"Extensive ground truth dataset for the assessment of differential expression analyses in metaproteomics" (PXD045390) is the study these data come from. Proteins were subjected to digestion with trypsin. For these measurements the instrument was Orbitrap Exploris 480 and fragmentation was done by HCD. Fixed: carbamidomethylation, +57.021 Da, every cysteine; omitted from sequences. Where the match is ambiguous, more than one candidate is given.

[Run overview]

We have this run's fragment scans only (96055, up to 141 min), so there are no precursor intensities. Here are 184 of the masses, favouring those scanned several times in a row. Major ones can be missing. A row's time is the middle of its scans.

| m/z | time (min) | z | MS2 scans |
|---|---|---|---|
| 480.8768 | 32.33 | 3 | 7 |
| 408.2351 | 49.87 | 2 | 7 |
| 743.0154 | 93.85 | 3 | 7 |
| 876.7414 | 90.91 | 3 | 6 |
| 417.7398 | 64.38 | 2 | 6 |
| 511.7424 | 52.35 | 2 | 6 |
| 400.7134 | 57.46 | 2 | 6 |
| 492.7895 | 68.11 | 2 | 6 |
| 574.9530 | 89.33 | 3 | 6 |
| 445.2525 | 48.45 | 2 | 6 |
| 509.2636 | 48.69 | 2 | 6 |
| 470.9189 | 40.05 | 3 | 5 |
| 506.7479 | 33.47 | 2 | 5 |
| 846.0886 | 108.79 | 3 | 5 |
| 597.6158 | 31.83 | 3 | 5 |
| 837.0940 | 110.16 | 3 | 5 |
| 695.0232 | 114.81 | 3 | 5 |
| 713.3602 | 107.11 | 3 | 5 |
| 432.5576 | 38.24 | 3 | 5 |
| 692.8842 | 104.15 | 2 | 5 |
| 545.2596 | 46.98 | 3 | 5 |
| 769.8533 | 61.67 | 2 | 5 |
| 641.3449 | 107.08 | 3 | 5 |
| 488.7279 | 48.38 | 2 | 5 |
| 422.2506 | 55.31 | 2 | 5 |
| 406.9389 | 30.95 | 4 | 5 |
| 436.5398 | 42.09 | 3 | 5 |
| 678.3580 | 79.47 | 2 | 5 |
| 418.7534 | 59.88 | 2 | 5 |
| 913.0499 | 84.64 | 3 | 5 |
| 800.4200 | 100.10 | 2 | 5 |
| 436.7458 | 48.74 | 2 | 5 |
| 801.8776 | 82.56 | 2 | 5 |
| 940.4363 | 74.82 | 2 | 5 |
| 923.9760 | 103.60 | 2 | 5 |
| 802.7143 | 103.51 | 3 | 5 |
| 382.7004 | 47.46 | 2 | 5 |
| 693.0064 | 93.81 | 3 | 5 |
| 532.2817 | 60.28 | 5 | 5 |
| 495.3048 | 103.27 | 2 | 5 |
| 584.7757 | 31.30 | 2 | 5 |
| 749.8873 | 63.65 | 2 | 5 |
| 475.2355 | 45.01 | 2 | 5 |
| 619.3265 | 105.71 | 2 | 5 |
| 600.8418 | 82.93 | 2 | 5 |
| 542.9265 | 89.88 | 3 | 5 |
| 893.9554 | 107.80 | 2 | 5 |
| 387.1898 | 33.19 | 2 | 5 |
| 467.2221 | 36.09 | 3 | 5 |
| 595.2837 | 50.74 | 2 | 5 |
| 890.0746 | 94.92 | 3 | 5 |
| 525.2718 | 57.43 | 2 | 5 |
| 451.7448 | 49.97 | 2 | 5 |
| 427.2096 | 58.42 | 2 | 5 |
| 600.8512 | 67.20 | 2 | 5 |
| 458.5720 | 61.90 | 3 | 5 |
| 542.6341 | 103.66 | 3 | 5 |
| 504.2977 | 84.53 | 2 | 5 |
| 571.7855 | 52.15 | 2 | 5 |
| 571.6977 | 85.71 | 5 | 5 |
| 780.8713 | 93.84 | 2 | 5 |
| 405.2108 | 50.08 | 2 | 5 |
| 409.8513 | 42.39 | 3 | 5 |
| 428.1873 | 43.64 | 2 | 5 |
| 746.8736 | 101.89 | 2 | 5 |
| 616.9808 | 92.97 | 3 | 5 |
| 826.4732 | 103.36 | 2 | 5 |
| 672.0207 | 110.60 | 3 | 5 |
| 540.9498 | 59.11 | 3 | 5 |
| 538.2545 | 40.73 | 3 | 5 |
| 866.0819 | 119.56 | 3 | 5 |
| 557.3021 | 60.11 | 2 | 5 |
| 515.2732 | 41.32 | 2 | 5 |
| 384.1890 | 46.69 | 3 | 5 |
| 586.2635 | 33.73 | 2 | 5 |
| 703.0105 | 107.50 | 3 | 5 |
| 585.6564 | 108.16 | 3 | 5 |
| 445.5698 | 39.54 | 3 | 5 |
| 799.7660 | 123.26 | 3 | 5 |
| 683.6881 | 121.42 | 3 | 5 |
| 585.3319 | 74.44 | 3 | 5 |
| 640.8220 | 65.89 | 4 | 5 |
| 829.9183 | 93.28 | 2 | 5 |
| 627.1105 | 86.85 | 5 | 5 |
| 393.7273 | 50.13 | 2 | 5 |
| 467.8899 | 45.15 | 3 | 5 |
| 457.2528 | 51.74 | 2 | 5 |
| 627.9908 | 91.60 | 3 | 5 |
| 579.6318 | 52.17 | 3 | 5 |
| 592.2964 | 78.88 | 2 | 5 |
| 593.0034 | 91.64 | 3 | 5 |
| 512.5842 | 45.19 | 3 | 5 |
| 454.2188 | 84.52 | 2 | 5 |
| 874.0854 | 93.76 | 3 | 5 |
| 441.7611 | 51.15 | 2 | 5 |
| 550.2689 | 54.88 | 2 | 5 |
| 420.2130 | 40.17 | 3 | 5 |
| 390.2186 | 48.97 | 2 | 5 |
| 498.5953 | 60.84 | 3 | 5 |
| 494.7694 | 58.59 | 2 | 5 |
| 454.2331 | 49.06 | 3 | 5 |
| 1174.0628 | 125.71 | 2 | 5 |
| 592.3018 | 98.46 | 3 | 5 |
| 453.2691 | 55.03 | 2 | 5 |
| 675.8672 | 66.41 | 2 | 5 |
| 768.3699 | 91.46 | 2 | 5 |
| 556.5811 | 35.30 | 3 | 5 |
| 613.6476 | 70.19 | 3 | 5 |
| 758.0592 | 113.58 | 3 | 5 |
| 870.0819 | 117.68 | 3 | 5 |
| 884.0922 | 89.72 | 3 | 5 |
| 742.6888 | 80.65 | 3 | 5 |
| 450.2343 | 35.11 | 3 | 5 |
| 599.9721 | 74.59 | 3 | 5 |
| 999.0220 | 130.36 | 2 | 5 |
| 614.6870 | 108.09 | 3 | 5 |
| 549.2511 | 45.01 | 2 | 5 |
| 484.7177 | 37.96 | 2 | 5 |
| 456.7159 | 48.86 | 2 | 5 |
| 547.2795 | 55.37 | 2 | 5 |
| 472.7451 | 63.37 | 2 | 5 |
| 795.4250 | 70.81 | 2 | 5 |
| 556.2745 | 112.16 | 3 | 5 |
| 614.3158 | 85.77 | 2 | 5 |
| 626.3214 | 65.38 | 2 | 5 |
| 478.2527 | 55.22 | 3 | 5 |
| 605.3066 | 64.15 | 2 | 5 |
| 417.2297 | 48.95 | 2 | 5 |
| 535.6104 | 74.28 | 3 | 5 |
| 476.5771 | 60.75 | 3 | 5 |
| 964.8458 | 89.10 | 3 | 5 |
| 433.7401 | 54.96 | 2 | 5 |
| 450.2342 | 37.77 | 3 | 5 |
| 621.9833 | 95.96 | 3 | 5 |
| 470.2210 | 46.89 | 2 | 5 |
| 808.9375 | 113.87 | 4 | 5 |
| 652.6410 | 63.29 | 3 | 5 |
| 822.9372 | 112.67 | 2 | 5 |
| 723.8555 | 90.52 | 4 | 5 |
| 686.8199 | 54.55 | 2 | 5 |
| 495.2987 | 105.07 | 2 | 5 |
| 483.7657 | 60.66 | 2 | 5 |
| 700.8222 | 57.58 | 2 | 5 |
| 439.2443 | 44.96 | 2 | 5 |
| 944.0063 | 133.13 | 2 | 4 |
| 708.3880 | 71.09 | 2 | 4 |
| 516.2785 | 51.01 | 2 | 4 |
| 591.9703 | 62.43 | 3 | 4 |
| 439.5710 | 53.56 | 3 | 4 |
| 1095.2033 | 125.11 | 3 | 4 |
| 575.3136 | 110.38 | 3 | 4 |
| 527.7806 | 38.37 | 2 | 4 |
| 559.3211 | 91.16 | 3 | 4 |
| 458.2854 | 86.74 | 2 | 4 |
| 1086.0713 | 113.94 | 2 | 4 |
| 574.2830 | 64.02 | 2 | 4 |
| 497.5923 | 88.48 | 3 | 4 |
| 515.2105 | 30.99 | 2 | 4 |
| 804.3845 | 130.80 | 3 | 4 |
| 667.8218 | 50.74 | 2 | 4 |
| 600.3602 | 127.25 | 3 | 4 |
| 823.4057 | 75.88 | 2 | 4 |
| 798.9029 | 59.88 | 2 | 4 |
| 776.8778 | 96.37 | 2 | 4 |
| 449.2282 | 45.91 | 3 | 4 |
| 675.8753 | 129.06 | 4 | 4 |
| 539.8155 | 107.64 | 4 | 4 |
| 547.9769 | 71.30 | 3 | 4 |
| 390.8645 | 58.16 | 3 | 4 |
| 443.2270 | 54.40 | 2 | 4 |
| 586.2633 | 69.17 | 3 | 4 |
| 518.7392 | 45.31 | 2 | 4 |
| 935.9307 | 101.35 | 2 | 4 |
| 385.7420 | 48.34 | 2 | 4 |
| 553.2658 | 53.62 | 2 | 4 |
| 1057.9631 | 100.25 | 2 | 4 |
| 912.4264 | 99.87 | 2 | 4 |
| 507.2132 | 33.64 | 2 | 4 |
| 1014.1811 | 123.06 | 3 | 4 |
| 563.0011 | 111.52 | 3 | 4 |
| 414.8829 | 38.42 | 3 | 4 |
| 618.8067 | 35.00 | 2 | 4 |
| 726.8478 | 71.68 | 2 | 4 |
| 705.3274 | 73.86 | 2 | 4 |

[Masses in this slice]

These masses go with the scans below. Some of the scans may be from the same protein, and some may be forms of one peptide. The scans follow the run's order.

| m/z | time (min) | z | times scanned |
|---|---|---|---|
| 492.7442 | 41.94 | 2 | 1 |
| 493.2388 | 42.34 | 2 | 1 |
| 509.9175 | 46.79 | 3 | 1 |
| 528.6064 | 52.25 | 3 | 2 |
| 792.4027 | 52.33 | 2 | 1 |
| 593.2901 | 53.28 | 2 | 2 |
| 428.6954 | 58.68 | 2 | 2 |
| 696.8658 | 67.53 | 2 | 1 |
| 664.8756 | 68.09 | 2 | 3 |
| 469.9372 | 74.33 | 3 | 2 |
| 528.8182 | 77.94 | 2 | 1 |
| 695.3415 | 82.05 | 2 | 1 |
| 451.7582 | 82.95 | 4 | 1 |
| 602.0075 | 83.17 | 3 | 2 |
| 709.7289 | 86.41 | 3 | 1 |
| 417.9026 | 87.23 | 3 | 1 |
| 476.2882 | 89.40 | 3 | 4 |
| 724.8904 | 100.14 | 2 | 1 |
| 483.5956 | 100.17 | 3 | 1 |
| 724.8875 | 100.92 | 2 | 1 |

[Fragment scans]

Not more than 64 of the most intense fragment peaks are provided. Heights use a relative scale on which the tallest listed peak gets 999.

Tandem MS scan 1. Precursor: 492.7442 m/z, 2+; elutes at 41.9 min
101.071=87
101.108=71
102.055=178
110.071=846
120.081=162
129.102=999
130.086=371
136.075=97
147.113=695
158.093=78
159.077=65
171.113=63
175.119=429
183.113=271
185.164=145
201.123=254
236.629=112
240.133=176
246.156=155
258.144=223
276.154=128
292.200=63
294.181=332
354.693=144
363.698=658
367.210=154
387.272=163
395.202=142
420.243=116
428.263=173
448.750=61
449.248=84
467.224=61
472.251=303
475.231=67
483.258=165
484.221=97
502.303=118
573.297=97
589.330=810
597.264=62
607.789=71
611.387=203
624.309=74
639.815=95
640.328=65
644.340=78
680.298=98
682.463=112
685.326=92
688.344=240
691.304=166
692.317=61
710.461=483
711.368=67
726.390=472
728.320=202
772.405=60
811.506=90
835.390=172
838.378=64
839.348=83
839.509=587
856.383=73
Peak identities: [(147.113, "y1 +K"), (294.181, "y2 +F"), (728.320, "y6"), (856.383, "y7 +Q"), (691.304, "b6"), (838.378, "b7 +F"), (129.102, "y1-H2O"), (130.086, "y1-NH3"), (240.133, "b2-NH3"), (101.108, "a1"), (101.071, "imm. Q"), (120.081, "imm. F")]
Interpretation: KQGFDDFK (confidence 98%)
Source protein: Protein translocase subunit SecA (secA, Q1MB97, Rhizobium johnstonii)

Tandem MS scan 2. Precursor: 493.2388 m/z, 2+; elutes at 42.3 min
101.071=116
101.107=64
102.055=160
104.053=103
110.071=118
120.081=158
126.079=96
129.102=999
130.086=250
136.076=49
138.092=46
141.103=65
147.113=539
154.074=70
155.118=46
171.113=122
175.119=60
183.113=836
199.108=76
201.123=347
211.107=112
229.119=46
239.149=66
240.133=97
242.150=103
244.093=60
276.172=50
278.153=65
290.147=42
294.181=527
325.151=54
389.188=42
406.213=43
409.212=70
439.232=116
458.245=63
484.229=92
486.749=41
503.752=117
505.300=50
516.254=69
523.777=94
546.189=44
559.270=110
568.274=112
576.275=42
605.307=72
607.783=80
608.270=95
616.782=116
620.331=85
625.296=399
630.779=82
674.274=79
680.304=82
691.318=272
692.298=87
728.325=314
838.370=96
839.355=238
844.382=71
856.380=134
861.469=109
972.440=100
Peak identities: [(147.113, "y1 +K"), (294.181, "y2 +F"), (409.212, "y3 +D"), (728.325, "y6 +GFD"), (856.380, "y7 +Q"), (576.275, "b5"), (838.370, "b7 +DF"), (129.102, "y1-H2O"), (130.086, "y1-NH3"), (276.172, "y2-H2O"), (839.355, "y7-NH3"), (239.149, "b2-H2O"), (240.133, "b2-NH3"), (674.274, "b6-NH3"), (101.107, "a1"), (484.229, "precursor-NH3(2+)"), (101.071, "imm. Q"), (120.081, "imm. F")]
Interpretation: KQGFDDFK as its M+1 isotope (confidence 90%)
Source protein: Protein translocase subunit SecA (secA, Q1MB97, Rhizobium johnstonii)

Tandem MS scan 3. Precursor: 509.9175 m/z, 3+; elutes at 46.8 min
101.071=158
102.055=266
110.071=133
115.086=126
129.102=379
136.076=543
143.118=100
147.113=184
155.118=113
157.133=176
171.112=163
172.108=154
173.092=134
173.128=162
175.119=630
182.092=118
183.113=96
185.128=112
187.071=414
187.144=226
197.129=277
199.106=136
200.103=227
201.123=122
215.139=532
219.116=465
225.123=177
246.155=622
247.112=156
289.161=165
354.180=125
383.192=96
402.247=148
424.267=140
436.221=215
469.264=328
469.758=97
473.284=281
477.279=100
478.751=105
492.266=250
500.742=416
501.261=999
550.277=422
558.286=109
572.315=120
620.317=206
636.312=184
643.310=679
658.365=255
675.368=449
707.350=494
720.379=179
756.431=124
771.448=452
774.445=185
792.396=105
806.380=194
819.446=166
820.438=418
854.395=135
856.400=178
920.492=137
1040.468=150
Peak identities: [(175.119, "y1 +R"), (246.155, "y2 +A"), (436.221, "y8(2+)"), (500.742, "y9(2+) +E"), (550.277, "y10(2+) +V"), (643.310, "y12(2+) +GE"), (225.123, "b2-H2O"), (102.055, "a1"), (215.139, "a2")]
Interpretation: ELGEVEAGPERDAR (confidence 90%)
Source protein: Protein translocase subunit SecA (secA, Q1MB97, Rhizobium johnstonii)
Further peaks fit a co-eluting peptide: QALSM[+15.9949]AINR, charge 2, m/z 510.27; its peaks: b2 200.103, y2 289.161, y3 402.247, y4 473.284, y5 620.317, y6 707.350, y7 820.438

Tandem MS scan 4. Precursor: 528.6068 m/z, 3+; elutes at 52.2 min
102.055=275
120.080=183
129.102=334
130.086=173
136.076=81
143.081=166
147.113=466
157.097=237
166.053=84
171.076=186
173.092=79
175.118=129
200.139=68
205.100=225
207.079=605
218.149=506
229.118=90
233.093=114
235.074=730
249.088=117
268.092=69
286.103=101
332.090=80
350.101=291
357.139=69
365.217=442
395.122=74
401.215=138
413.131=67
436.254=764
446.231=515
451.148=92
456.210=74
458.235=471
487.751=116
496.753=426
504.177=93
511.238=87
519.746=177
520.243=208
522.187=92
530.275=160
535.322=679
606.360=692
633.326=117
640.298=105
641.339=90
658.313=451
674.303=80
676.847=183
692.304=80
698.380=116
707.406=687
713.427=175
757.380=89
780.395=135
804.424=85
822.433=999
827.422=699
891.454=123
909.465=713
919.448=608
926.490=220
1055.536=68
Peak identities: [(175.118, "y1 +R"), (401.215, "y3 +PE"), (458.235, "y4 +G"), (658.313, "y6 +EA"), (757.380, "y7 +V"), (698.380, "b6"), (827.422, "b7 +E"), (926.490, "b8 +V"), (1055.536, "b9 +E"), (640.298, "y6-H2O"), (909.465, "b8-NH3"), (102.055, "imm. E")]
Interpretation: IERELGEVEAGPER (confidence 99%)
Source protein: Protein translocase subunit SecA (secA, Q1MB97, Rhizobium johnstonii)
Further peaks fit a co-eluting peptide: M[+15.9949]SDTAVAFAK, charge 2, m/z 528.75; its peaks: y1 147.113, y2 218.149, b2 235.074, b3 350.101, y3 365.217, y4 436.254, b4 451.148, b5 522.187, y5 535.322, y6 606.360, y7 707.406, y8 822.433

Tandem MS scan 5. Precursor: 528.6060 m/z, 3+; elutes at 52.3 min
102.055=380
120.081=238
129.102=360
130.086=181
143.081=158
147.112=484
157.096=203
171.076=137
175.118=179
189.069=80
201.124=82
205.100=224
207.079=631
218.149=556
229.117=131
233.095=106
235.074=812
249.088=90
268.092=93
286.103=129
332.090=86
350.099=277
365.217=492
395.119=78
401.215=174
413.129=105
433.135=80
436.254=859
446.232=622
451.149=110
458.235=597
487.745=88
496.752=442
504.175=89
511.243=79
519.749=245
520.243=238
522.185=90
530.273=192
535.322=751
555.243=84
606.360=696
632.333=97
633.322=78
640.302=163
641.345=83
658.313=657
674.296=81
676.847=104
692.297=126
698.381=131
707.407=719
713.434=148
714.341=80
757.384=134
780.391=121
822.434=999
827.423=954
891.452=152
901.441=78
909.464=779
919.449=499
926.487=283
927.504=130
Same precursor as scan 4 and at about the same time. The peaks in common include scan 4's b6, b7, b8, y1, y3, y4, y6 and y7.
Peak identities: [(175.118, "y1 +R"), (401.215, "y3 +PE"), (458.235, "y4 +G"), (658.313, "y6 +EA"), (757.384, "y7 +V"), (698.381, "b6"), (827.423, "b7 +E"), (926.487, "b8 +V"), (640.302, "y6-H2O"), (909.464, "b8-NH3"), (102.055, "imm. E")]
Interpretation: IERELGEVEAGPER (confidence 90%)
Source protein: Protein translocase subunit SecA (secA, Q1MB97, Rhizobium johnstonii)
Further peaks fit a co-eluting peptide: M[+15.9949]SDTAVAFAK, charge 2, m/z 528.75; its peaks: y1 147.112, y2 218.149, b2 235.074, b3 350.099, y3 365.217, y4 436.254, b4 451.149, b5 522.185, y5 535.322, y6 606.360, y7 707.407, y8 822.434

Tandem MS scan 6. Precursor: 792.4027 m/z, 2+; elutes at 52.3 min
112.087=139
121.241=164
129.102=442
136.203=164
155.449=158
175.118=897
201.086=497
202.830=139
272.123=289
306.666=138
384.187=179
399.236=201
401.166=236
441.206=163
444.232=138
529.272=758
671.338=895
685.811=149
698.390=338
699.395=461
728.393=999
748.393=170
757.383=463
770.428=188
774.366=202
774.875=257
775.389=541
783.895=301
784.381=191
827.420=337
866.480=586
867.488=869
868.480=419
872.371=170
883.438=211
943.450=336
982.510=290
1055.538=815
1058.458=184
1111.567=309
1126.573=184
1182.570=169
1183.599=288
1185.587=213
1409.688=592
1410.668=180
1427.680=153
Same neutral mass as scan 5, at another charge and at about the same time. Recurring here: that scan's b6, b7, y1 and y7.
Peak identities: [(175.118, "y1 +R"), (529.272, "y5"), (757.383, "y7 +VE"), (943.450, "y9 +GE"), (1185.587, "y11 +EL"), (671.338, "y12(2+) +R"), (399.236, "b3 +IER"), (698.390, "b6 +ELG"), (827.420, "b7 +E"), (1055.538, "b9 +VE"), (1126.573, "b10 +A"), (1183.599, "b11 +G"), (1409.688, "b13 +PE"), (384.187, "y3-NH3"), (441.206, "y4-NH3"), (783.895, "precursor-NH3(2+)"), (201.086, "int EA"), (112.087, "imm. R-NH3")]
Interpretation: IERELGEVEAGPER (confidence 99%)
Source protein: Protein translocase subunit SecA (secA, Q1MB97, Rhizobium johnstonii)

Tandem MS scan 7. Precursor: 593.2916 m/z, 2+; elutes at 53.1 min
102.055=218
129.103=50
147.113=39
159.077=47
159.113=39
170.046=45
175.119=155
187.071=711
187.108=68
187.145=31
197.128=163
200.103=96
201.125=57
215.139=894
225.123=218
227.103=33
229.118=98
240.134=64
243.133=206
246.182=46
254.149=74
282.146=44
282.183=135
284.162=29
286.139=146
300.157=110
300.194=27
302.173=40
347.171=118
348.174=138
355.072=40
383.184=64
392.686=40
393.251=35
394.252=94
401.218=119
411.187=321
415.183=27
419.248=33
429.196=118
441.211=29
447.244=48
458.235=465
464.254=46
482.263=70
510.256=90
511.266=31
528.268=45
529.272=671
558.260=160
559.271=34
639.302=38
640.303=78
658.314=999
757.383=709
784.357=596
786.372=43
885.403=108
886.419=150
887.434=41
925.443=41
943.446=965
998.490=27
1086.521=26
Compared with scan 6, this peptide measures about 398.22 Da lighter. Shared peaks include scan 6's y1, y5, y7 and y9. Shifted by that mass: scan 6's b7 to 429.196 (b4 here).
Peak identities: [(175.119, "y1 +R"), (401.218, "y3 +PE"), (458.235, "y4 +G"), (529.272, "y5 +A"), (658.314, "y6 +E"), (757.383, "y7 +V"), (886.419, "y8 +E"), (943.446, "y9 +G"), (243.133, "b2 +EL"), (300.157, "b3 +G"), (429.196, "b4 +E"), (528.268, "b5 +V"), (441.211, "y4-NH3"), (511.266, "y5-H2O"), (640.303, "y6-H2O"), (925.443, "y9-H2O"), (225.123, "b2-H2O"), (282.146, "b3-H2O"), (411.187, "b4-H2O"), (510.256, "b5-H2O"), (639.302, "b6-H2O"), (102.055, "a1"), (215.139, "a2"), (159.077, "int GE-CO"), (187.071, "int GE"), (227.103, "int PE"), (229.118, "int EV"), (286.139, "int GEV"), (415.183, "int GEVE")]
Interpretation: ELGEVEAGPER (confidence 99%)
Source protein: Protein translocase subunit SecA (secA, Q1MB97, Rhizobium johnstonii)

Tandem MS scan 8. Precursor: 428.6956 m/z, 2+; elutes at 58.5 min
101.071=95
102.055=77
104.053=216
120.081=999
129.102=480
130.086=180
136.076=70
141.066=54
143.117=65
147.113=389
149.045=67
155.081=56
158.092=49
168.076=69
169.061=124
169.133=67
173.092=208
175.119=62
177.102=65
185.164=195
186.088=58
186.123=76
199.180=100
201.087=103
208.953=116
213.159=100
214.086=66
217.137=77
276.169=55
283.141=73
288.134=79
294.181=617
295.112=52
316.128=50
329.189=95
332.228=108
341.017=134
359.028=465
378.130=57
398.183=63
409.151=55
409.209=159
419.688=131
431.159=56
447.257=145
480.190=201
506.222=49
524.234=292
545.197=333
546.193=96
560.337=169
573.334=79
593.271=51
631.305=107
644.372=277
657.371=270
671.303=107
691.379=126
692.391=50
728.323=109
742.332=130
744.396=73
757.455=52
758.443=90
Compared with scan 1, the neutral mass is about 128.10 Da lighter. The peaks in common include scan 1's y1, y2 and y6.
Peak identities: [(147.113, "y1 +K"), (294.181, "y2 +F"), (409.209, "y3 +D"), (524.234, "y4 +D"), (671.303, "y5 +F"), (728.323, "y6 +G"), (186.088, "b2 +QG"), (129.102, "y1-H2O"), (130.086, "y1-NH3"), (276.169, "y2-H2O"), (506.222, "y4-H2O"), (168.076, "b2-H2O"), (169.061, "b2-NH3"), (316.128, "b3-NH3"), (431.159, "b4-NH3"), (545.197, "b5-H2O"), (101.071, "a1"), (158.092, "a2"), (419.688, "precursor-H2O(2+)"), (378.130, "int FDD"), (120.081, "imm. F")]
Interpretation: QGFDDFK (confidence 99%)
Source protein: Protein translocase subunit SecA (secA, Q1MB97, Rhizobium johnstonii)
Further peaks fit a co-eluting peptide: FM[+15.9949]NAIMLDGKK, charge 3, m/z 428.55; its peaks: b2 295.112, y3 332.228, b3 409.151, y4 447.257, b4 480.190, y5 560.337, b5 593.271, y6 691.379

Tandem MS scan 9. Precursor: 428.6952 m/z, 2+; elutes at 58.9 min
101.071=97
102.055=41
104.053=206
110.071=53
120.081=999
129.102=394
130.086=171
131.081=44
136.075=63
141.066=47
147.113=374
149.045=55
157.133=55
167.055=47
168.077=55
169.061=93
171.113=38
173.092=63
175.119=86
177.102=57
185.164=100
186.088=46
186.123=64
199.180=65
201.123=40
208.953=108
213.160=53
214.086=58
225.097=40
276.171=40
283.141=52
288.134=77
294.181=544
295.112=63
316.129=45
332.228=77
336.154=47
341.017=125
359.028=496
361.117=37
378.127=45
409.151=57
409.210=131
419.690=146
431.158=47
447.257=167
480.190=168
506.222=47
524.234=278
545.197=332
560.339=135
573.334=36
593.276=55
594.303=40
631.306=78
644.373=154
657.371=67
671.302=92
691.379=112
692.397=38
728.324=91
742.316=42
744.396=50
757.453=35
Same precursor as scan 8 and at about the same time. Recurring here: that scan's b2, y1, y2, y3, y4, y5 and y6.
Peak identities: [(147.113, "y1 +K"), (294.181, "y2 +F"), (409.210, "y3 +D"), (524.234, "y4 +D"), (671.302, "y5 +F"), (336.154, "y5(2+)"), (728.324, "y6 +G"), (186.088, "b2 +QG"), (129.102, "y1-H2O"), (130.086, "y1-NH3"), (276.171, "y2-H2O"), (506.222, "y4-H2O"), (168.077, "b2-H2O"), (169.061, "b2-NH3"), (316.129, "b3-NH3"), (431.158, "b4-NH3"), (545.197, "b5-H2O"), (101.071, "a1"), (419.690, "precursor-H2O(2+)"), (378.127, "int FDD"), (120.081, "imm. F")]
Interpretation: QGFDDFK (confidence 99%)
Source protein: Protein translocase subunit SecA (secA, Q1MB97, Rhizobium johnstonii)
Further peaks fit a co-eluting peptide: FM[+15.9949]NAIMLDGKK, charge 3, m/z 428.55; its peaks: b2 295.112, y3 332.228, b3 409.151, y4 447.257, b4 480.190, y5 560.339, b5 593.276, y6 691.379

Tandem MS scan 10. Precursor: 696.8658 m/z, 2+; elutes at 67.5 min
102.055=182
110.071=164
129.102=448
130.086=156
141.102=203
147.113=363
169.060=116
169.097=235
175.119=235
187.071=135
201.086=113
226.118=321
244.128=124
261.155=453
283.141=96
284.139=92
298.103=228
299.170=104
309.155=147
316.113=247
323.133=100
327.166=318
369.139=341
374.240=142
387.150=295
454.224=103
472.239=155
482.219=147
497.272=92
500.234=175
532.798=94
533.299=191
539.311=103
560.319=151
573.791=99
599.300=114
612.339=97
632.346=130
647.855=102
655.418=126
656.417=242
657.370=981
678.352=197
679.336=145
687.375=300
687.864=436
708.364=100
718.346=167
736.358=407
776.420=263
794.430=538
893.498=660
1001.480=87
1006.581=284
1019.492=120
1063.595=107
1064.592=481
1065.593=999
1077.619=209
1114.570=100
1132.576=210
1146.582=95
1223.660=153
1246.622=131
Peak identities: [(147.113, "y1 +K"), (261.155, "y2 +N"), (374.240, "y3 +I"), (560.319, "y4 +W"), (657.370, "y5 +P"), (794.430, "y6 +H"), (893.498, "y7 +V"), (1006.581, "y8 +I"), (1077.619, "y9 +A"), (539.311, "y9(2+)"), (632.346, "y11(2+) +GE"), (187.071, "b2 +EG"), (316.113, "b3 +E"), (387.150, "b4 +A"), (500.234, "b5 +I"), (599.300, "b6 +V"), (736.358, "b7 +H"), (1019.492, "b9 +PW"), (1132.576, "b10 +I"), (1246.622, "b11 +N"), (129.102, "y1-H2O"), (130.086, "y1-NH3"), (244.128, "y2-NH3"), (169.060, "b2-H2O"), (298.103, "b3-H2O"), (369.139, "b4-H2O"), (482.219, "b5-H2O"), (718.346, "b7-H2O"), (1001.480, "b9-H2O"), (1114.570, "b10-H2O"), (102.055, "a1"), (472.239, "a5"), (708.364, "a7"), (687.864, "precursor-H2O(2+)"), (201.086, "int EA"), (284.139, "int PW"), (110.071, "imm. H")]
Interpretation: EGEAIVHPWINK (confidence 99%)
Source protein: Protein translocase subunit SecA (secA, Q1MB97, Rhizobium johnstonii)

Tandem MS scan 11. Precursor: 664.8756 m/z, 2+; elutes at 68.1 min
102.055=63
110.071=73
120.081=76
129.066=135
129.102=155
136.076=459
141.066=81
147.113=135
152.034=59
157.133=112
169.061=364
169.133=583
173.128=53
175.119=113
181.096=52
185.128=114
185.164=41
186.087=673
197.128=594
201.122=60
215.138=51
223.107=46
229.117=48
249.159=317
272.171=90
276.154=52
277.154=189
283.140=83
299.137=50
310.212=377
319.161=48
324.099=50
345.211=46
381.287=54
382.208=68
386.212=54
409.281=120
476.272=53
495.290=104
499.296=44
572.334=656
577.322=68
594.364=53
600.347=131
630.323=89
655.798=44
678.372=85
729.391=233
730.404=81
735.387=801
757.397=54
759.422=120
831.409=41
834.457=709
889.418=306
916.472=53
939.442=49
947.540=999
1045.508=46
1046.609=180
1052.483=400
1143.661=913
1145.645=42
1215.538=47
Peak identities: [(147.113, "y1 +K"), (276.154, "y2 +E"), (476.272, "y4 +SI"), (577.322, "y5 +T"), (678.372, "y6 +T"), (735.387, "y7 +G"), (834.457, "y8 +V"), (947.540, "y9 +L"), (1046.609, "y10 +V"), (1143.661, "y11 +P"), (572.334, "y11(2+)"), (186.087, "b2 +GQ"), (283.140, "b3 +P"), (382.208, "b4 +V"), (495.290, "b5 +L"), (594.364, "b6 +V"), (129.102, "y1-H2O"), (169.061, "b2-NH3"), (169.133, "int PV-CO"), (173.128, "int SI-CO"), (197.128, "int PV"), (201.122, "int SI"), (310.212, "int PVL"), (409.281, "int PVLV"), (102.055, "imm. E")]
Interpretation: GQPVLVGTTSIEK (confidence 99%)
Source protein: Protein translocase subunit SecA (secA, Q1MB97, Rhizobium johnstonii)
Further peaks fit a co-eluting peptide: LYYCETLNPR, charge 2, m/z 664.82; its peaks: y1 175.119, y2 272.171, b2 277.154, y3 386.212, y4 499.296, y5 600.347, y6 729.391, y7 889.418, y8 1052.483, y9 1215.538

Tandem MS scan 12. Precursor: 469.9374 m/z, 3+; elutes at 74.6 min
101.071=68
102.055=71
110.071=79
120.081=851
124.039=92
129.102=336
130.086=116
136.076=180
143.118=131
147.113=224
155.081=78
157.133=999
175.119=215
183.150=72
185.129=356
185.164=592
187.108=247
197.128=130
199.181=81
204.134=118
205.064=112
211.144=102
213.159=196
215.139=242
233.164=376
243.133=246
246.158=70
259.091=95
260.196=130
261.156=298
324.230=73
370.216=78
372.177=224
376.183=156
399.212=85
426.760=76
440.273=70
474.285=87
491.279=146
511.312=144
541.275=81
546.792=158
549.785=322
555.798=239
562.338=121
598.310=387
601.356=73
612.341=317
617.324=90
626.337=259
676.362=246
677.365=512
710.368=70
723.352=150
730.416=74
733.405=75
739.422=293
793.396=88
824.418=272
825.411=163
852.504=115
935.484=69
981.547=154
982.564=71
Peak identities: [(175.119, "y1 +R"), (440.273, "y3 +HK"), (511.312, "y4 +A"), (626.337, "y5 +D"), (739.422, "y6 +L"), (370.216, "y6(2+)"), (852.504, "y7 +I"), (426.760, "y7(2+)"), (981.547, "y8 +E"), (491.279, "y8(2+)"), (555.798, "y9(2+) +E"), (612.341, "y10(2+) +I"), (185.129, "b2 +AI"), (546.792, "y9-H2O(2+)"), (157.133, "a2"), (372.177, "int IEE"), (102.055, "imm. E"), (110.071, "imm. H")]
Interpretation: AIIEEILDAHKR (confidence 99%)
Source protein: Protein translocase subunit SecA (secA, Q1MB97, Rhizobium johnstonii)

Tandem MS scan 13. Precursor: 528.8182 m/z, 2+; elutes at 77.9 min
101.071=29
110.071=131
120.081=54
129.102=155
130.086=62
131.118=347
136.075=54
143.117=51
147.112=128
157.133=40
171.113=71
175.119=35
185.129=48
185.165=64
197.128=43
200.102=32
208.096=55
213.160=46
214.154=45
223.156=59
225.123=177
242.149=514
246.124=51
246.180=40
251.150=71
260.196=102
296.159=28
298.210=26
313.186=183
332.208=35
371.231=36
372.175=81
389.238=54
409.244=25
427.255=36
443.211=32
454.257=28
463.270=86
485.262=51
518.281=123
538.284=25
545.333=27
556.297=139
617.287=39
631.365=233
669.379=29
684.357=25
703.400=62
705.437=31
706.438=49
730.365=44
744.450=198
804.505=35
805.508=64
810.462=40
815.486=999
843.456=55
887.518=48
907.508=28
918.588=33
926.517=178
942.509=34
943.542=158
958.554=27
Peak identities: [(147.112, "y1 +K"), (260.196, "y2 +I"), (389.238, "y3 +E"), (518.281, "y4 +E"), (631.365, "y5 +I"), (744.450, "y6 +I"), (815.486, "y7 +A"), (943.542, "y8 +Q"), (242.149, "b2 +IQ"), (313.186, "b3 +A"), (129.102, "y1-H2O"), (130.086, "y1-NH3"), (371.231, "y3-H2O"), (926.517, "y8-NH3"), (463.270, "y8-H2O(2+)"), (225.123, "b2-NH3"), (296.159, "b3-NH3"), (409.244, "b4-NH3"), (214.154, "a2"), (157.133, "int AI-CO"), (185.129, "int AI"), (200.102, "int QA"), (298.210, "int AII"), (372.175, "int IEE"), (427.255, "int AIIE"), (485.262, "int IIEE"), (101.071, "imm. Q")]
Interpretation: IQAIIEEIK (confidence 99%)
Source protein: Protein translocase subunit SecA (secA, Q1MB97, Rhizobium johnstonii)

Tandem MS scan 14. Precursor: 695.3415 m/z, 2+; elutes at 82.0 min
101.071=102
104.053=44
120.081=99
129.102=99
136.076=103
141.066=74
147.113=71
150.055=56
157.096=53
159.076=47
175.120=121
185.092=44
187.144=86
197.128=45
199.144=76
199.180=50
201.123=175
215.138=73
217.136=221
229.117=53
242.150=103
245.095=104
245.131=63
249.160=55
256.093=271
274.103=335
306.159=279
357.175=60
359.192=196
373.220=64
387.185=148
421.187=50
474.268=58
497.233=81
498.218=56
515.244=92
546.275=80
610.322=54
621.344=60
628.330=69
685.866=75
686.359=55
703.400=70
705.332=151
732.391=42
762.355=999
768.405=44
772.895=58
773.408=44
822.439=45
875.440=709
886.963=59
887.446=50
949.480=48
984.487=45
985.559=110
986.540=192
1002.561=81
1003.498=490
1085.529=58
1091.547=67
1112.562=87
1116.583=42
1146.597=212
Peak identities: [(175.120, "y1 +R"), (306.159, "y2 +M"), (421.187, "y3 +D"), (705.332, "y6 +GNL"), (762.355, "y7 +G"), (875.440, "y8 +L"), (1003.498, "y9 +Q"), (1116.583, "y10 +I"), (159.076, "b2 +GT"), (274.103, "b3 +D"), (387.185, "b4 +I"), (515.244, "b5 +Q"), (628.330, "b6 +L"), (141.066, "b2-H2O"), (256.093, "b3-H2O"), (497.233, "b5-H2O"), (498.218, "b5-NH3"), (610.322, "b6-H2O"), (359.192, "a4"), (201.123, "int DI-CO"), (229.117, "int DI"), (242.150, "int IQ"), (357.175, "int DIQ"), (101.071, "imm. Q"), (104.053, "imm. M")]
Interpretation: GTDIQLGGNLDMR (confidence 99%)
Source protein: Protein translocase subunit SecA (secA, Q1MB97, Rhizobium johnstonii)

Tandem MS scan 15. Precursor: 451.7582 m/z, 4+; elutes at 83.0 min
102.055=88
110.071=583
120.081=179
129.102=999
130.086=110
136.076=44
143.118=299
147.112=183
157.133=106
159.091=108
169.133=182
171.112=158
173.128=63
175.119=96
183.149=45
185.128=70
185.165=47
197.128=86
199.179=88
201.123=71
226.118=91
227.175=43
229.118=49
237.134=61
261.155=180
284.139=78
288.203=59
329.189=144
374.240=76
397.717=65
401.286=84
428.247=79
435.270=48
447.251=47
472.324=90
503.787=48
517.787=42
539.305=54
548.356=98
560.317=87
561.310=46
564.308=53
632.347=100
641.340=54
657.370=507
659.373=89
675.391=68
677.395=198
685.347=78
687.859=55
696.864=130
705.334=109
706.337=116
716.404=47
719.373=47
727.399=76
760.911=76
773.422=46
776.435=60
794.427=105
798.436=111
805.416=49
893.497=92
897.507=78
Compared with scan 10, this peptide measures about 411.29 Da heavier. Shared peaks include scan 10's y2, y3, y4, y5, y6, y7, y9(2+) and y11(2+). Shifted by that mass: that scan's b3 to 727.399 (b7 here), b4 to 798.436 (b8 here).
Peak identities: [(147.112, "y1 +K"), (261.155, "y2 +N"), (374.240, "y3 +I"), (560.317, "y4 +W"), (657.370, "y5 +P"), (329.189, "y5(2+)"), (794.427, "y6 +H"), (397.717, "y6(2+)"), (893.497, "y7 +V"), (447.251, "y7(2+)"), (503.787, "y8(2+) +I"), (539.305, "y9(2+) +A"), (632.347, "y11(2+) +GE"), (696.864, "y12(2+) +E"), (760.911, "y13(2+) +K"), (564.308, "y15(3+) +GL"), (171.112, "b2 +LG"), (727.399, "b7"), (798.436, "b8 +A"), (129.102, "y1-H2O"), (130.086, "y1-NH3"), (687.859, "y12-H2O(2+)"), (143.118, "a2"), (157.133, "int AI-CO"), (185.128, "int AI"), (237.134, "int VH"), (284.139, "int PW"), (428.247, "int GLKE"), (102.055, "imm. E"), (110.071, "imm. H"), (159.091, "imm. W")]
Interpretation: LGLKEGEAIVHPWINK (confidence 99%)
Source protein: Protein translocase subunit SecA (secA, Q1MB97, Rhizobium johnstonii)

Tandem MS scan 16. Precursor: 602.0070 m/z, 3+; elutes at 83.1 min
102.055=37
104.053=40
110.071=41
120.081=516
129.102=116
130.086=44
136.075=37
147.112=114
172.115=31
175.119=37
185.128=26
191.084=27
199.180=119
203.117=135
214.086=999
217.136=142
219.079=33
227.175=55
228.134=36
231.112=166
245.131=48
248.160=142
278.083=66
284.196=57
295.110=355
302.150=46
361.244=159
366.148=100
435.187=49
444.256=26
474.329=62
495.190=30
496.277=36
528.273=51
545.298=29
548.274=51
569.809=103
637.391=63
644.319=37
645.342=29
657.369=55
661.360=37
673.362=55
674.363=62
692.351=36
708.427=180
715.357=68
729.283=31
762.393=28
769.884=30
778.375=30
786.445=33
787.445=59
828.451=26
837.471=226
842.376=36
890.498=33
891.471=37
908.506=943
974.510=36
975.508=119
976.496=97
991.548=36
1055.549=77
Peak identities: [(147.112, "y1 +K"), (657.369, "y5"), (284.196, "b3 +LGL"), (129.102, "y1-H2O"), (130.086, "y1-NH3"), (837.471, "y15-NH3(2+)"), (102.055, "imm. E"), (110.071, "imm. H")]
Interpretation: LGLKEGEAIVHPWINK (confidence 60%)
Source protein: Protein translocase subunit SecA (secA, Q1MB97, Rhizobium johnstonii), if the peptide is right
Further peaks fit a co-eluting peptide: FM[+15.9949]AEAYILTK, charge 2, m/z 601.81; its peaks: y2 248.160, b2 295.110, y3 361.244, b3 366.148, y4 474.329, b4 495.190, y5 637.391, y6 708.427, b7 842.376, y8 908.506, y9 1055.549

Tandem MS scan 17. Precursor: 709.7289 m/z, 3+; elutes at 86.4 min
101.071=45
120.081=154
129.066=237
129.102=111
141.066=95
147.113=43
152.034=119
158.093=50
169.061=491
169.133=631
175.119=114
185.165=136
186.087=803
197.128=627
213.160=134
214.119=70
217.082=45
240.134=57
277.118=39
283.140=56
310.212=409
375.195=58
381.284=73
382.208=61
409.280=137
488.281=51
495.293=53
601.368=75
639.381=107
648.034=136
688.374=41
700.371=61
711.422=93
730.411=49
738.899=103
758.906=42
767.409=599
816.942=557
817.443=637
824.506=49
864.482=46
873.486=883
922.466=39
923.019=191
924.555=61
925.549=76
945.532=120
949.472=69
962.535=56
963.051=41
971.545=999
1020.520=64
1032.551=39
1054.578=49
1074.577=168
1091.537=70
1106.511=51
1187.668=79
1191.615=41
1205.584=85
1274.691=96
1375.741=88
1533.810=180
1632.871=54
Compared with scan 11, the neutral mass is about 798.43 Da heavier. The peaks in common include scan 11's b2, b3, b4 and b5. Moved by the same mass: scan 11's y1 to 945.532 (y8 here), y2 to 1074.577 (y9 here), y4 to 1274.691 (y11 here), y5 to 1375.741 (y12 here), y7 to 1533.810 (y14 here).
Peak identities: [(175.119, "y1 +R"), (375.195, "y3 +AE"), (488.281, "y4 +L"), (601.368, "y5 +L"), (730.411, "y6 +E"), (817.443, "y7 +S"), (945.532, "y8 +K"), (1074.577, "y9 +E"), (1187.668, "y10 +I"), (1274.691, "y11 +S"), (1375.741, "y12 +T"), (688.374, "y12(2+)"), (738.899, "y13(2+) +T"), (1533.810, "y14 +G"), (767.409, "y14(2+)"), (1632.871, "y15 +V"), (816.942, "y15(2+)"), (873.486, "y16(2+) +L"), (923.019, "y17(2+) +V"), (971.545, "y18(2+) +P"), (648.034, "y18(3+)"), (186.087, "b2 +GQ"), (283.140, "b3 +P"), (382.208, "b4 +V"), (495.293, "b5 +L"), (864.482, "y16-H2O(2+)"), (962.535, "y18-H2O(2+)"), (169.061, "b2-NH3"), (158.093, "a2"), (169.133, "int PV-CO"), (185.165, "int VL-CO"), (197.128, "int PV"), (213.160, "int VL"), (217.082, "int SE"), (310.212, "int PVL"), (409.280, "int PVLV"), (101.071, "imm. Q")]
Interpretation: GQPVLVGTTSIEKSELLAER (confidence 99%)
Source protein: Protein translocase subunit SecA (secA, Q1MB97, Rhizobium johnstonii)

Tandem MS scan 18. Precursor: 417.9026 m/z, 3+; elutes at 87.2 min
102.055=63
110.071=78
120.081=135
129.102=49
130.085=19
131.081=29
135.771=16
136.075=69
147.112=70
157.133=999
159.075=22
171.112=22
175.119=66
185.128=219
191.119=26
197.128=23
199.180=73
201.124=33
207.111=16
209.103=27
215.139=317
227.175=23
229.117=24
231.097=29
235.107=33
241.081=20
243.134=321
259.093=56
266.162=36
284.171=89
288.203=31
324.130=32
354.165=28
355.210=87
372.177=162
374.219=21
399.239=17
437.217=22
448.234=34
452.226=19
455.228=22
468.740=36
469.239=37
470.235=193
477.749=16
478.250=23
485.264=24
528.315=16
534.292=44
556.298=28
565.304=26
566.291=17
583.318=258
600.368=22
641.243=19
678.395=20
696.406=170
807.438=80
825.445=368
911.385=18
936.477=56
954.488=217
Compared with scan 12, this peptide measures about 156.10 Da lighter. Shared peaks include that scan's b2. Moved by the same mass: scan 12's y3 to 284.171 (y2 here), y4 to 355.210 (y3 here), y5 to 470.235 (y4 here), y6 to 583.318 (y5 here), y7 to 696.406 (y6 here).
Peak identities: [(147.112, "y1 +K"), (284.171, "y2 +H"), (355.210, "y3 +A"), (470.235, "y4 +D"), (583.318, "y5 +L"), (696.406, "y6 +I"), (825.445, "y7 +E"), (954.488, "y8 +E"), (477.749, "y8(2+)"), (534.292, "y9(2+) +I"), (185.128, "b2 +AI"), (556.298, "b5 +IEE"), (129.102, "y1-H2O"), (130.085, "y1-NH3"), (266.162, "y2-H2O"), (452.226, "y4-H2O"), (565.304, "y5-H2O"), (566.291, "y5-NH3"), (678.395, "y6-H2O"), (807.438, "y7-H2O"), (936.477, "y8-H2O"), (468.740, "y8-H2O(2+)"), (469.239, "y8-NH3(2+)"), (157.133, "a2"), (199.180, "int II-CO"), (201.124, "int LD-CO"), (209.103, "int AH"), (215.139, "int IE-CO"), (227.175, "int II"), (229.117, "int LD"), (231.097, "int EE-CO"), (241.081, "int EE-H2O"), (243.134, "int IE"), (259.093, "int EE"), (324.130, "int DAH"), (354.165, "int IEE-H2O"), (372.177, "int IEE"), (437.217, "int LDAH"), (485.264, "int IIEE"), (102.055, "imm. E"), (110.071, "imm. H")]
Interpretation: AIIEEILDAHK (confidence 99%)
Source protein: Protein translocase subunit SecA (secA, Q1MB97, Rhizobium johnstonii)

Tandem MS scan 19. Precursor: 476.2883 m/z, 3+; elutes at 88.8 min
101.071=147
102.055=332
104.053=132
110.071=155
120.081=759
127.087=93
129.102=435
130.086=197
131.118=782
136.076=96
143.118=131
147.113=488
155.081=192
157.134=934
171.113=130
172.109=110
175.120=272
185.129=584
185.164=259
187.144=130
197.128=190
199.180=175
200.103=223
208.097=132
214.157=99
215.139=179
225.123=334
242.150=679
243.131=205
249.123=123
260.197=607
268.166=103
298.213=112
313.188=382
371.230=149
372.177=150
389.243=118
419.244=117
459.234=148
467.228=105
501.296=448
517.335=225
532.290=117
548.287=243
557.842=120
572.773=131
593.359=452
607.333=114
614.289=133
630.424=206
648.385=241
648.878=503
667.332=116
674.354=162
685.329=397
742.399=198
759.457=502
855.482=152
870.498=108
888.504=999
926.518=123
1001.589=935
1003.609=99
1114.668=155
Against scan 13, the neutral mass is about 370.22 Da heavier. Recurring here: scan 13's b2, b3, y1, y2 and y3. Moved by the same mass: scan 13's y4 to 888.504 (y7 here), y5 to 1001.589 (y8 here), y6 to 1114.668 (y9 here).
Peak identities: [(147.113, "y1 +K"), (260.197, "y2 +L"), (389.243, "y3 +E"), (517.335, "y4 +K"), (630.424, "y5 +I"), (759.457, "y6 +E"), (888.504, "y7 +E"), (1001.589, "y8 +I"), (501.296, "y8(2+)"), (1114.668, "y9 +I"), (557.842, "y9(2+)"), (593.359, "y10(2+) +A"), (242.150, "b2 +IQ"), (313.188, "b3 +A"), (129.102, "y1-H2O"), (130.086, "y1-NH3"), (371.230, "y3-H2O"), (870.498, "y7-H2O"), (648.385, "y11-H2O(2+)"), (648.878, "y11-NH3(2+)"), (225.123, "b2-NH3"), (214.157, "a2"), (157.134, "int AI-CO"), (172.109, "int QA-CO"), (185.129, "int AI"), (200.103, "int QA"), (298.213, "int AII"), (372.177, "int IEE"), (101.071, "imm. Q"), (102.055, "imm. E")]
Interpretation: IQAIIEEIKELK (confidence 99%)
Source protein: Protein translocase subunit SecA (secA, Q1MB97, Rhizobium johnstonii)

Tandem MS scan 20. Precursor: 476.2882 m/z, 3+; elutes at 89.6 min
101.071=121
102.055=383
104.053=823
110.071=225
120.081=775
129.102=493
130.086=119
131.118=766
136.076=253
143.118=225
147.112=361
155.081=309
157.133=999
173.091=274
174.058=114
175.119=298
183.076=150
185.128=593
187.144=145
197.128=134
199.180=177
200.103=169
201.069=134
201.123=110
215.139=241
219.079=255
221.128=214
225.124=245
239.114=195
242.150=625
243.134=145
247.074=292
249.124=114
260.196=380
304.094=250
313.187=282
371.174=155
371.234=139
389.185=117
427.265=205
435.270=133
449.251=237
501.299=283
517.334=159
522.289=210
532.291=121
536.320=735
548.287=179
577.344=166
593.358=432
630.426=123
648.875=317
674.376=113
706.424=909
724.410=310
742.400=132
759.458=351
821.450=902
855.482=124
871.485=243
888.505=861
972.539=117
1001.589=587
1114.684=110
Same precursor as scan 19. Recurring here: that scan's y4, y5, y6, y7, y8, y8(2+), y9 and y10(2+).
Peak identities: [(147.112, "y1 +K"), (260.196, "y2 +L"), (517.334, "y4 +KE"), (630.426, "y5 +I"), (759.458, "y6 +E"), (888.505, "y7 +E"), (1001.589, "y8 +I"), (501.299, "y8(2+)"), (1114.684, "y9 +I"), (593.358, "y10(2+) +A"), (242.150, "b2 +IQ"), (313.187, "b3 +A"), (129.102, "y1-H2O"), (130.086, "y1-NH3"), (371.234, "y3-H2O"), (871.485, "y7-NH3"), (648.875, "y11-NH3(2+)"), (225.124, "b2-NH3"), (101.071, "imm. Q"), (102.055, "imm. E")]
Interpretation: IQAIIEEIKELK (confidence 99%)
Source protein: Protein translocase subunit SecA (secA, Q1MB97, Rhizobium johnstonii)

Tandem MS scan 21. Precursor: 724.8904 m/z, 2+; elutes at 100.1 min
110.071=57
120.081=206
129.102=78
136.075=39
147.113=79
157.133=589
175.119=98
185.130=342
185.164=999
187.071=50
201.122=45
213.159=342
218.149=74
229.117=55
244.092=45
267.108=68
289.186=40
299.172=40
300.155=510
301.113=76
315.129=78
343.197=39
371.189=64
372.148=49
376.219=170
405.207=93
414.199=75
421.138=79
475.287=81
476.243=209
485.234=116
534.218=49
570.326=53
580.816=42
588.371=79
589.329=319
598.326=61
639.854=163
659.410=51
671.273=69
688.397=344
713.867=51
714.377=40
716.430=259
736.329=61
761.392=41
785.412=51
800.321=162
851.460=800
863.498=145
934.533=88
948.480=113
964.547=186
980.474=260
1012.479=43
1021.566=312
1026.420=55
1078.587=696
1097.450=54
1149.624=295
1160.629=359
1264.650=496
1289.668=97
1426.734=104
Peak identities: [(175.119, "y1 +R"), (405.207, "y3 +TE"), (476.243, "y4 +A"), (589.329, "y5 +I"), (688.397, "y6 +V"), (851.460, "y7 +Y"), (964.547, "y8 +L"), (1021.566, "y9 +G"), (1078.587, "y10 +G"), (1149.624, "y11 +A"), (1264.650, "y12 +D"), (185.130, "b2 +AL"), (300.155, "b3 +D"), (371.189, "b4 +A"), (485.234, "b6 +GG"), (157.133, "a2"), (343.197, "a4"), (187.071, "int DA"), (201.122, "int LD-CO"), (229.117, "int LD"), (244.092, "int DAG"), (299.172, "int AGGL"), (301.113, "int DAGG"), (136.075, "imm. Y")]
Interpretation: ALDAGGLYVIATER (confidence 99%)
Source protein: Protein translocase subunit SecA (secA, Q1MB97, Rhizobium johnstonii)
Further peaks fit a co-eluting peptide: VLSDM[+15.9949]AIHEPEAFGALVSAAK, charge 3, m/z 724.70; its peaks: y1 147.113, b2 213.159, y2 218.149, y3 289.186, y4 376.219, y5 475.287, y6 588.371, y7 659.410, y8 716.430, y9 863.498, y10 934.533, b9 1012.479, y12 1160.629, y13 1289.668, y14 1426.734

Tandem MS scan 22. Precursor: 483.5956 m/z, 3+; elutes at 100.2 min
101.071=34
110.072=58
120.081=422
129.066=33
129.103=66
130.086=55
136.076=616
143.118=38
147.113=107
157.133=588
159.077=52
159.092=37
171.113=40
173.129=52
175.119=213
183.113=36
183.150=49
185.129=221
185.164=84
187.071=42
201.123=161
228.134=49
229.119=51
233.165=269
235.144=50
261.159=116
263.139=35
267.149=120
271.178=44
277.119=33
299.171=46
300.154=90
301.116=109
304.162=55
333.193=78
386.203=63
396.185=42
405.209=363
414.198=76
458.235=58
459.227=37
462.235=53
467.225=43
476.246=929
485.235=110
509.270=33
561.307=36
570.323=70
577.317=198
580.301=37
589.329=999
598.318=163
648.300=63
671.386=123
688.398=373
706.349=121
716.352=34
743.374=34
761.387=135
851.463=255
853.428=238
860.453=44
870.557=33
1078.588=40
The same neutral mass as scan 21, at another charge and at about the same time. Shared peaks include that scan's b6, y1, y3, y4, y5, y6, y7 and y10.
Peak identities: [(175.119, "y1 +R"), (304.162, "y2 +E"), (405.209, "y3 +T"), (476.246, "y4 +A"), (589.329, "y5 +I"), (688.398, "y6 +V"), (851.463, "y7 +Y"), (1078.588, "y10 +GGL"), (185.129, "b2 +AL"), (300.154, "b3 +D"), (485.235, "b6 +AGG"), (598.318, "b7 +L"), (761.387, "b8 +Y"), (860.453, "b9 +V"), (458.235, "y4-H2O"), (467.225, "b6-H2O"), (743.374, "b8-H2O"), (157.133, "a2"), (570.323, "a7"), (101.071, "int AG-CO"), (129.066, "int AG"), (143.118, "int GL-CO"), (159.077, "int DA-CO"), (171.113, "int GL"), (187.071, "int DA"), (201.123, "int LD-CO"), (228.134, "int GGL"), (229.119, "int LD"), (235.144, "int YV-CO"), (263.139, "int YV"), (299.171, "int AGGL"), (301.116, "int DAGG"), (136.076, "imm. Y")]
Interpretation: ALDAGGLYVIATER (confidence 99%)
Source protein: Protein translocase subunit SecA (secA, Q1MB97, Rhizobium johnstonii)

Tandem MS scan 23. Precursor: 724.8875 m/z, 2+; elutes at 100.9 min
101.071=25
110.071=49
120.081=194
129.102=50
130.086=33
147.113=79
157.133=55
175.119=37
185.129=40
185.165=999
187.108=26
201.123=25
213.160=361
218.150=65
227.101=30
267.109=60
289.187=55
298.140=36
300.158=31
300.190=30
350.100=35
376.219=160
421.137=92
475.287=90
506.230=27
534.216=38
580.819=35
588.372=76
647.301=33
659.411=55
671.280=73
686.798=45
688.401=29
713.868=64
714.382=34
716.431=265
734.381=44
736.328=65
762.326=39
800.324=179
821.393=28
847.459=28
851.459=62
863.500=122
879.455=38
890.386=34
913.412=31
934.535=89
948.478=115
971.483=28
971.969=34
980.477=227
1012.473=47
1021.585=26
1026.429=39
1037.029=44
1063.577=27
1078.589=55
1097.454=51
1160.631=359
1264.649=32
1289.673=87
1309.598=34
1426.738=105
The same neutral mass as scan 22, at another charge. The peaks in common include scan 22's b2, b3, y1, y6, y7 and y10.
Peak identities: [(175.119, "y1 +R"), (688.401, "y6"), (851.459, "y7 +Y"), (1021.585, "y9 +GL"), (1078.589, "y10 +G"), (1264.649, "y12 +DA"), (185.129, "b2 +AL"), (300.158, "b3 +D"), (157.133, "a2")]
Interpretation: ALDAGGLYVIATER (confidence 90%)
Source protein: Protein translocase subunit SecA (secA, Q1MB97, Rhizobium johnstonii)
Further peaks fit a co-eluting peptide: VLSDM[+15.9949]AIHEPEAFGALVSAAK, charge 3, m/z 724.70; its peaks: y1 147.113, b2 213.160, y2 218.150, y3 289.187, b3 300.190, y4 376.219, y5 475.287, y6 588.372, y7 659.411, y8 716.431, y9 863.500, y10 934.535, b9 1012.473, y11 1063.577, y12 1160.631, y13 1289.673, y14 1426.738

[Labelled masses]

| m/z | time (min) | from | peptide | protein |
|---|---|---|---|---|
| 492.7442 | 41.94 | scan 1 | KQGFDDFK | secA |
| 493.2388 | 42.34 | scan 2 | KQGFDDFK as its M+1 isotope | secA |
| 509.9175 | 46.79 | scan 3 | ELGEVEAGPERDAR | secA |
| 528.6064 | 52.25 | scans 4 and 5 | IERELGEVEAGPER | secA |
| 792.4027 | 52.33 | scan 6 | IERELGEVEAGPER | secA |
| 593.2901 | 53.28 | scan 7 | ELGEVEAGPER | secA |
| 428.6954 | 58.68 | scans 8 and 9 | QGFDDFK | secA |
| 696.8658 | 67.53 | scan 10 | EGEAIVHPWINK | secA |
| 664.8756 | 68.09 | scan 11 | GQPVLVGTTSIEK | secA |
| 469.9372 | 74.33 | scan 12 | AIIEEILDAHKR | secA |
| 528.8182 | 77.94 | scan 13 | IQAIIEEIK | secA |
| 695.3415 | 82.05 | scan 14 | GTDIQLGGNLDMR | secA |
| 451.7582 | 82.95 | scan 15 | LGLKEGEAIVHPWINK | secA |
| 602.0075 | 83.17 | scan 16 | LGLKEGEAIVHPWINK (uncertain) | secA, if the peptide is right |
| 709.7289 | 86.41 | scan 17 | GQPVLVGTTSIEKSELLAER | secA |
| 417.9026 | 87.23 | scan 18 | AIIEEILDAHK | secA |
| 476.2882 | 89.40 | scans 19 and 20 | IQAIIEEIKELK | secA |
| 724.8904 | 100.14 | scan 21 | ALDAGGLYVIATER | secA |
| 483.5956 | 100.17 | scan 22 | ALDAGGLYVIATER | secA |
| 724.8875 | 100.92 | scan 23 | ALDAGGLYVIATER | secA |

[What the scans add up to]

- Scans 1, 2, 3, 4, 5, 6, 7, 8, 9, 10, 11, 12, 13, 14, 15, 17, 18, 19, 20, 21, 22 and 23: 15 peptides of Protein translocase subunit SecA (secA, Q1MB97, Rhizobium johnstonii). These scans cover residues 426-457, 460-467, 500-541, 544-557 and 606-621 of its 905 residues. Scan 16 may belong here too.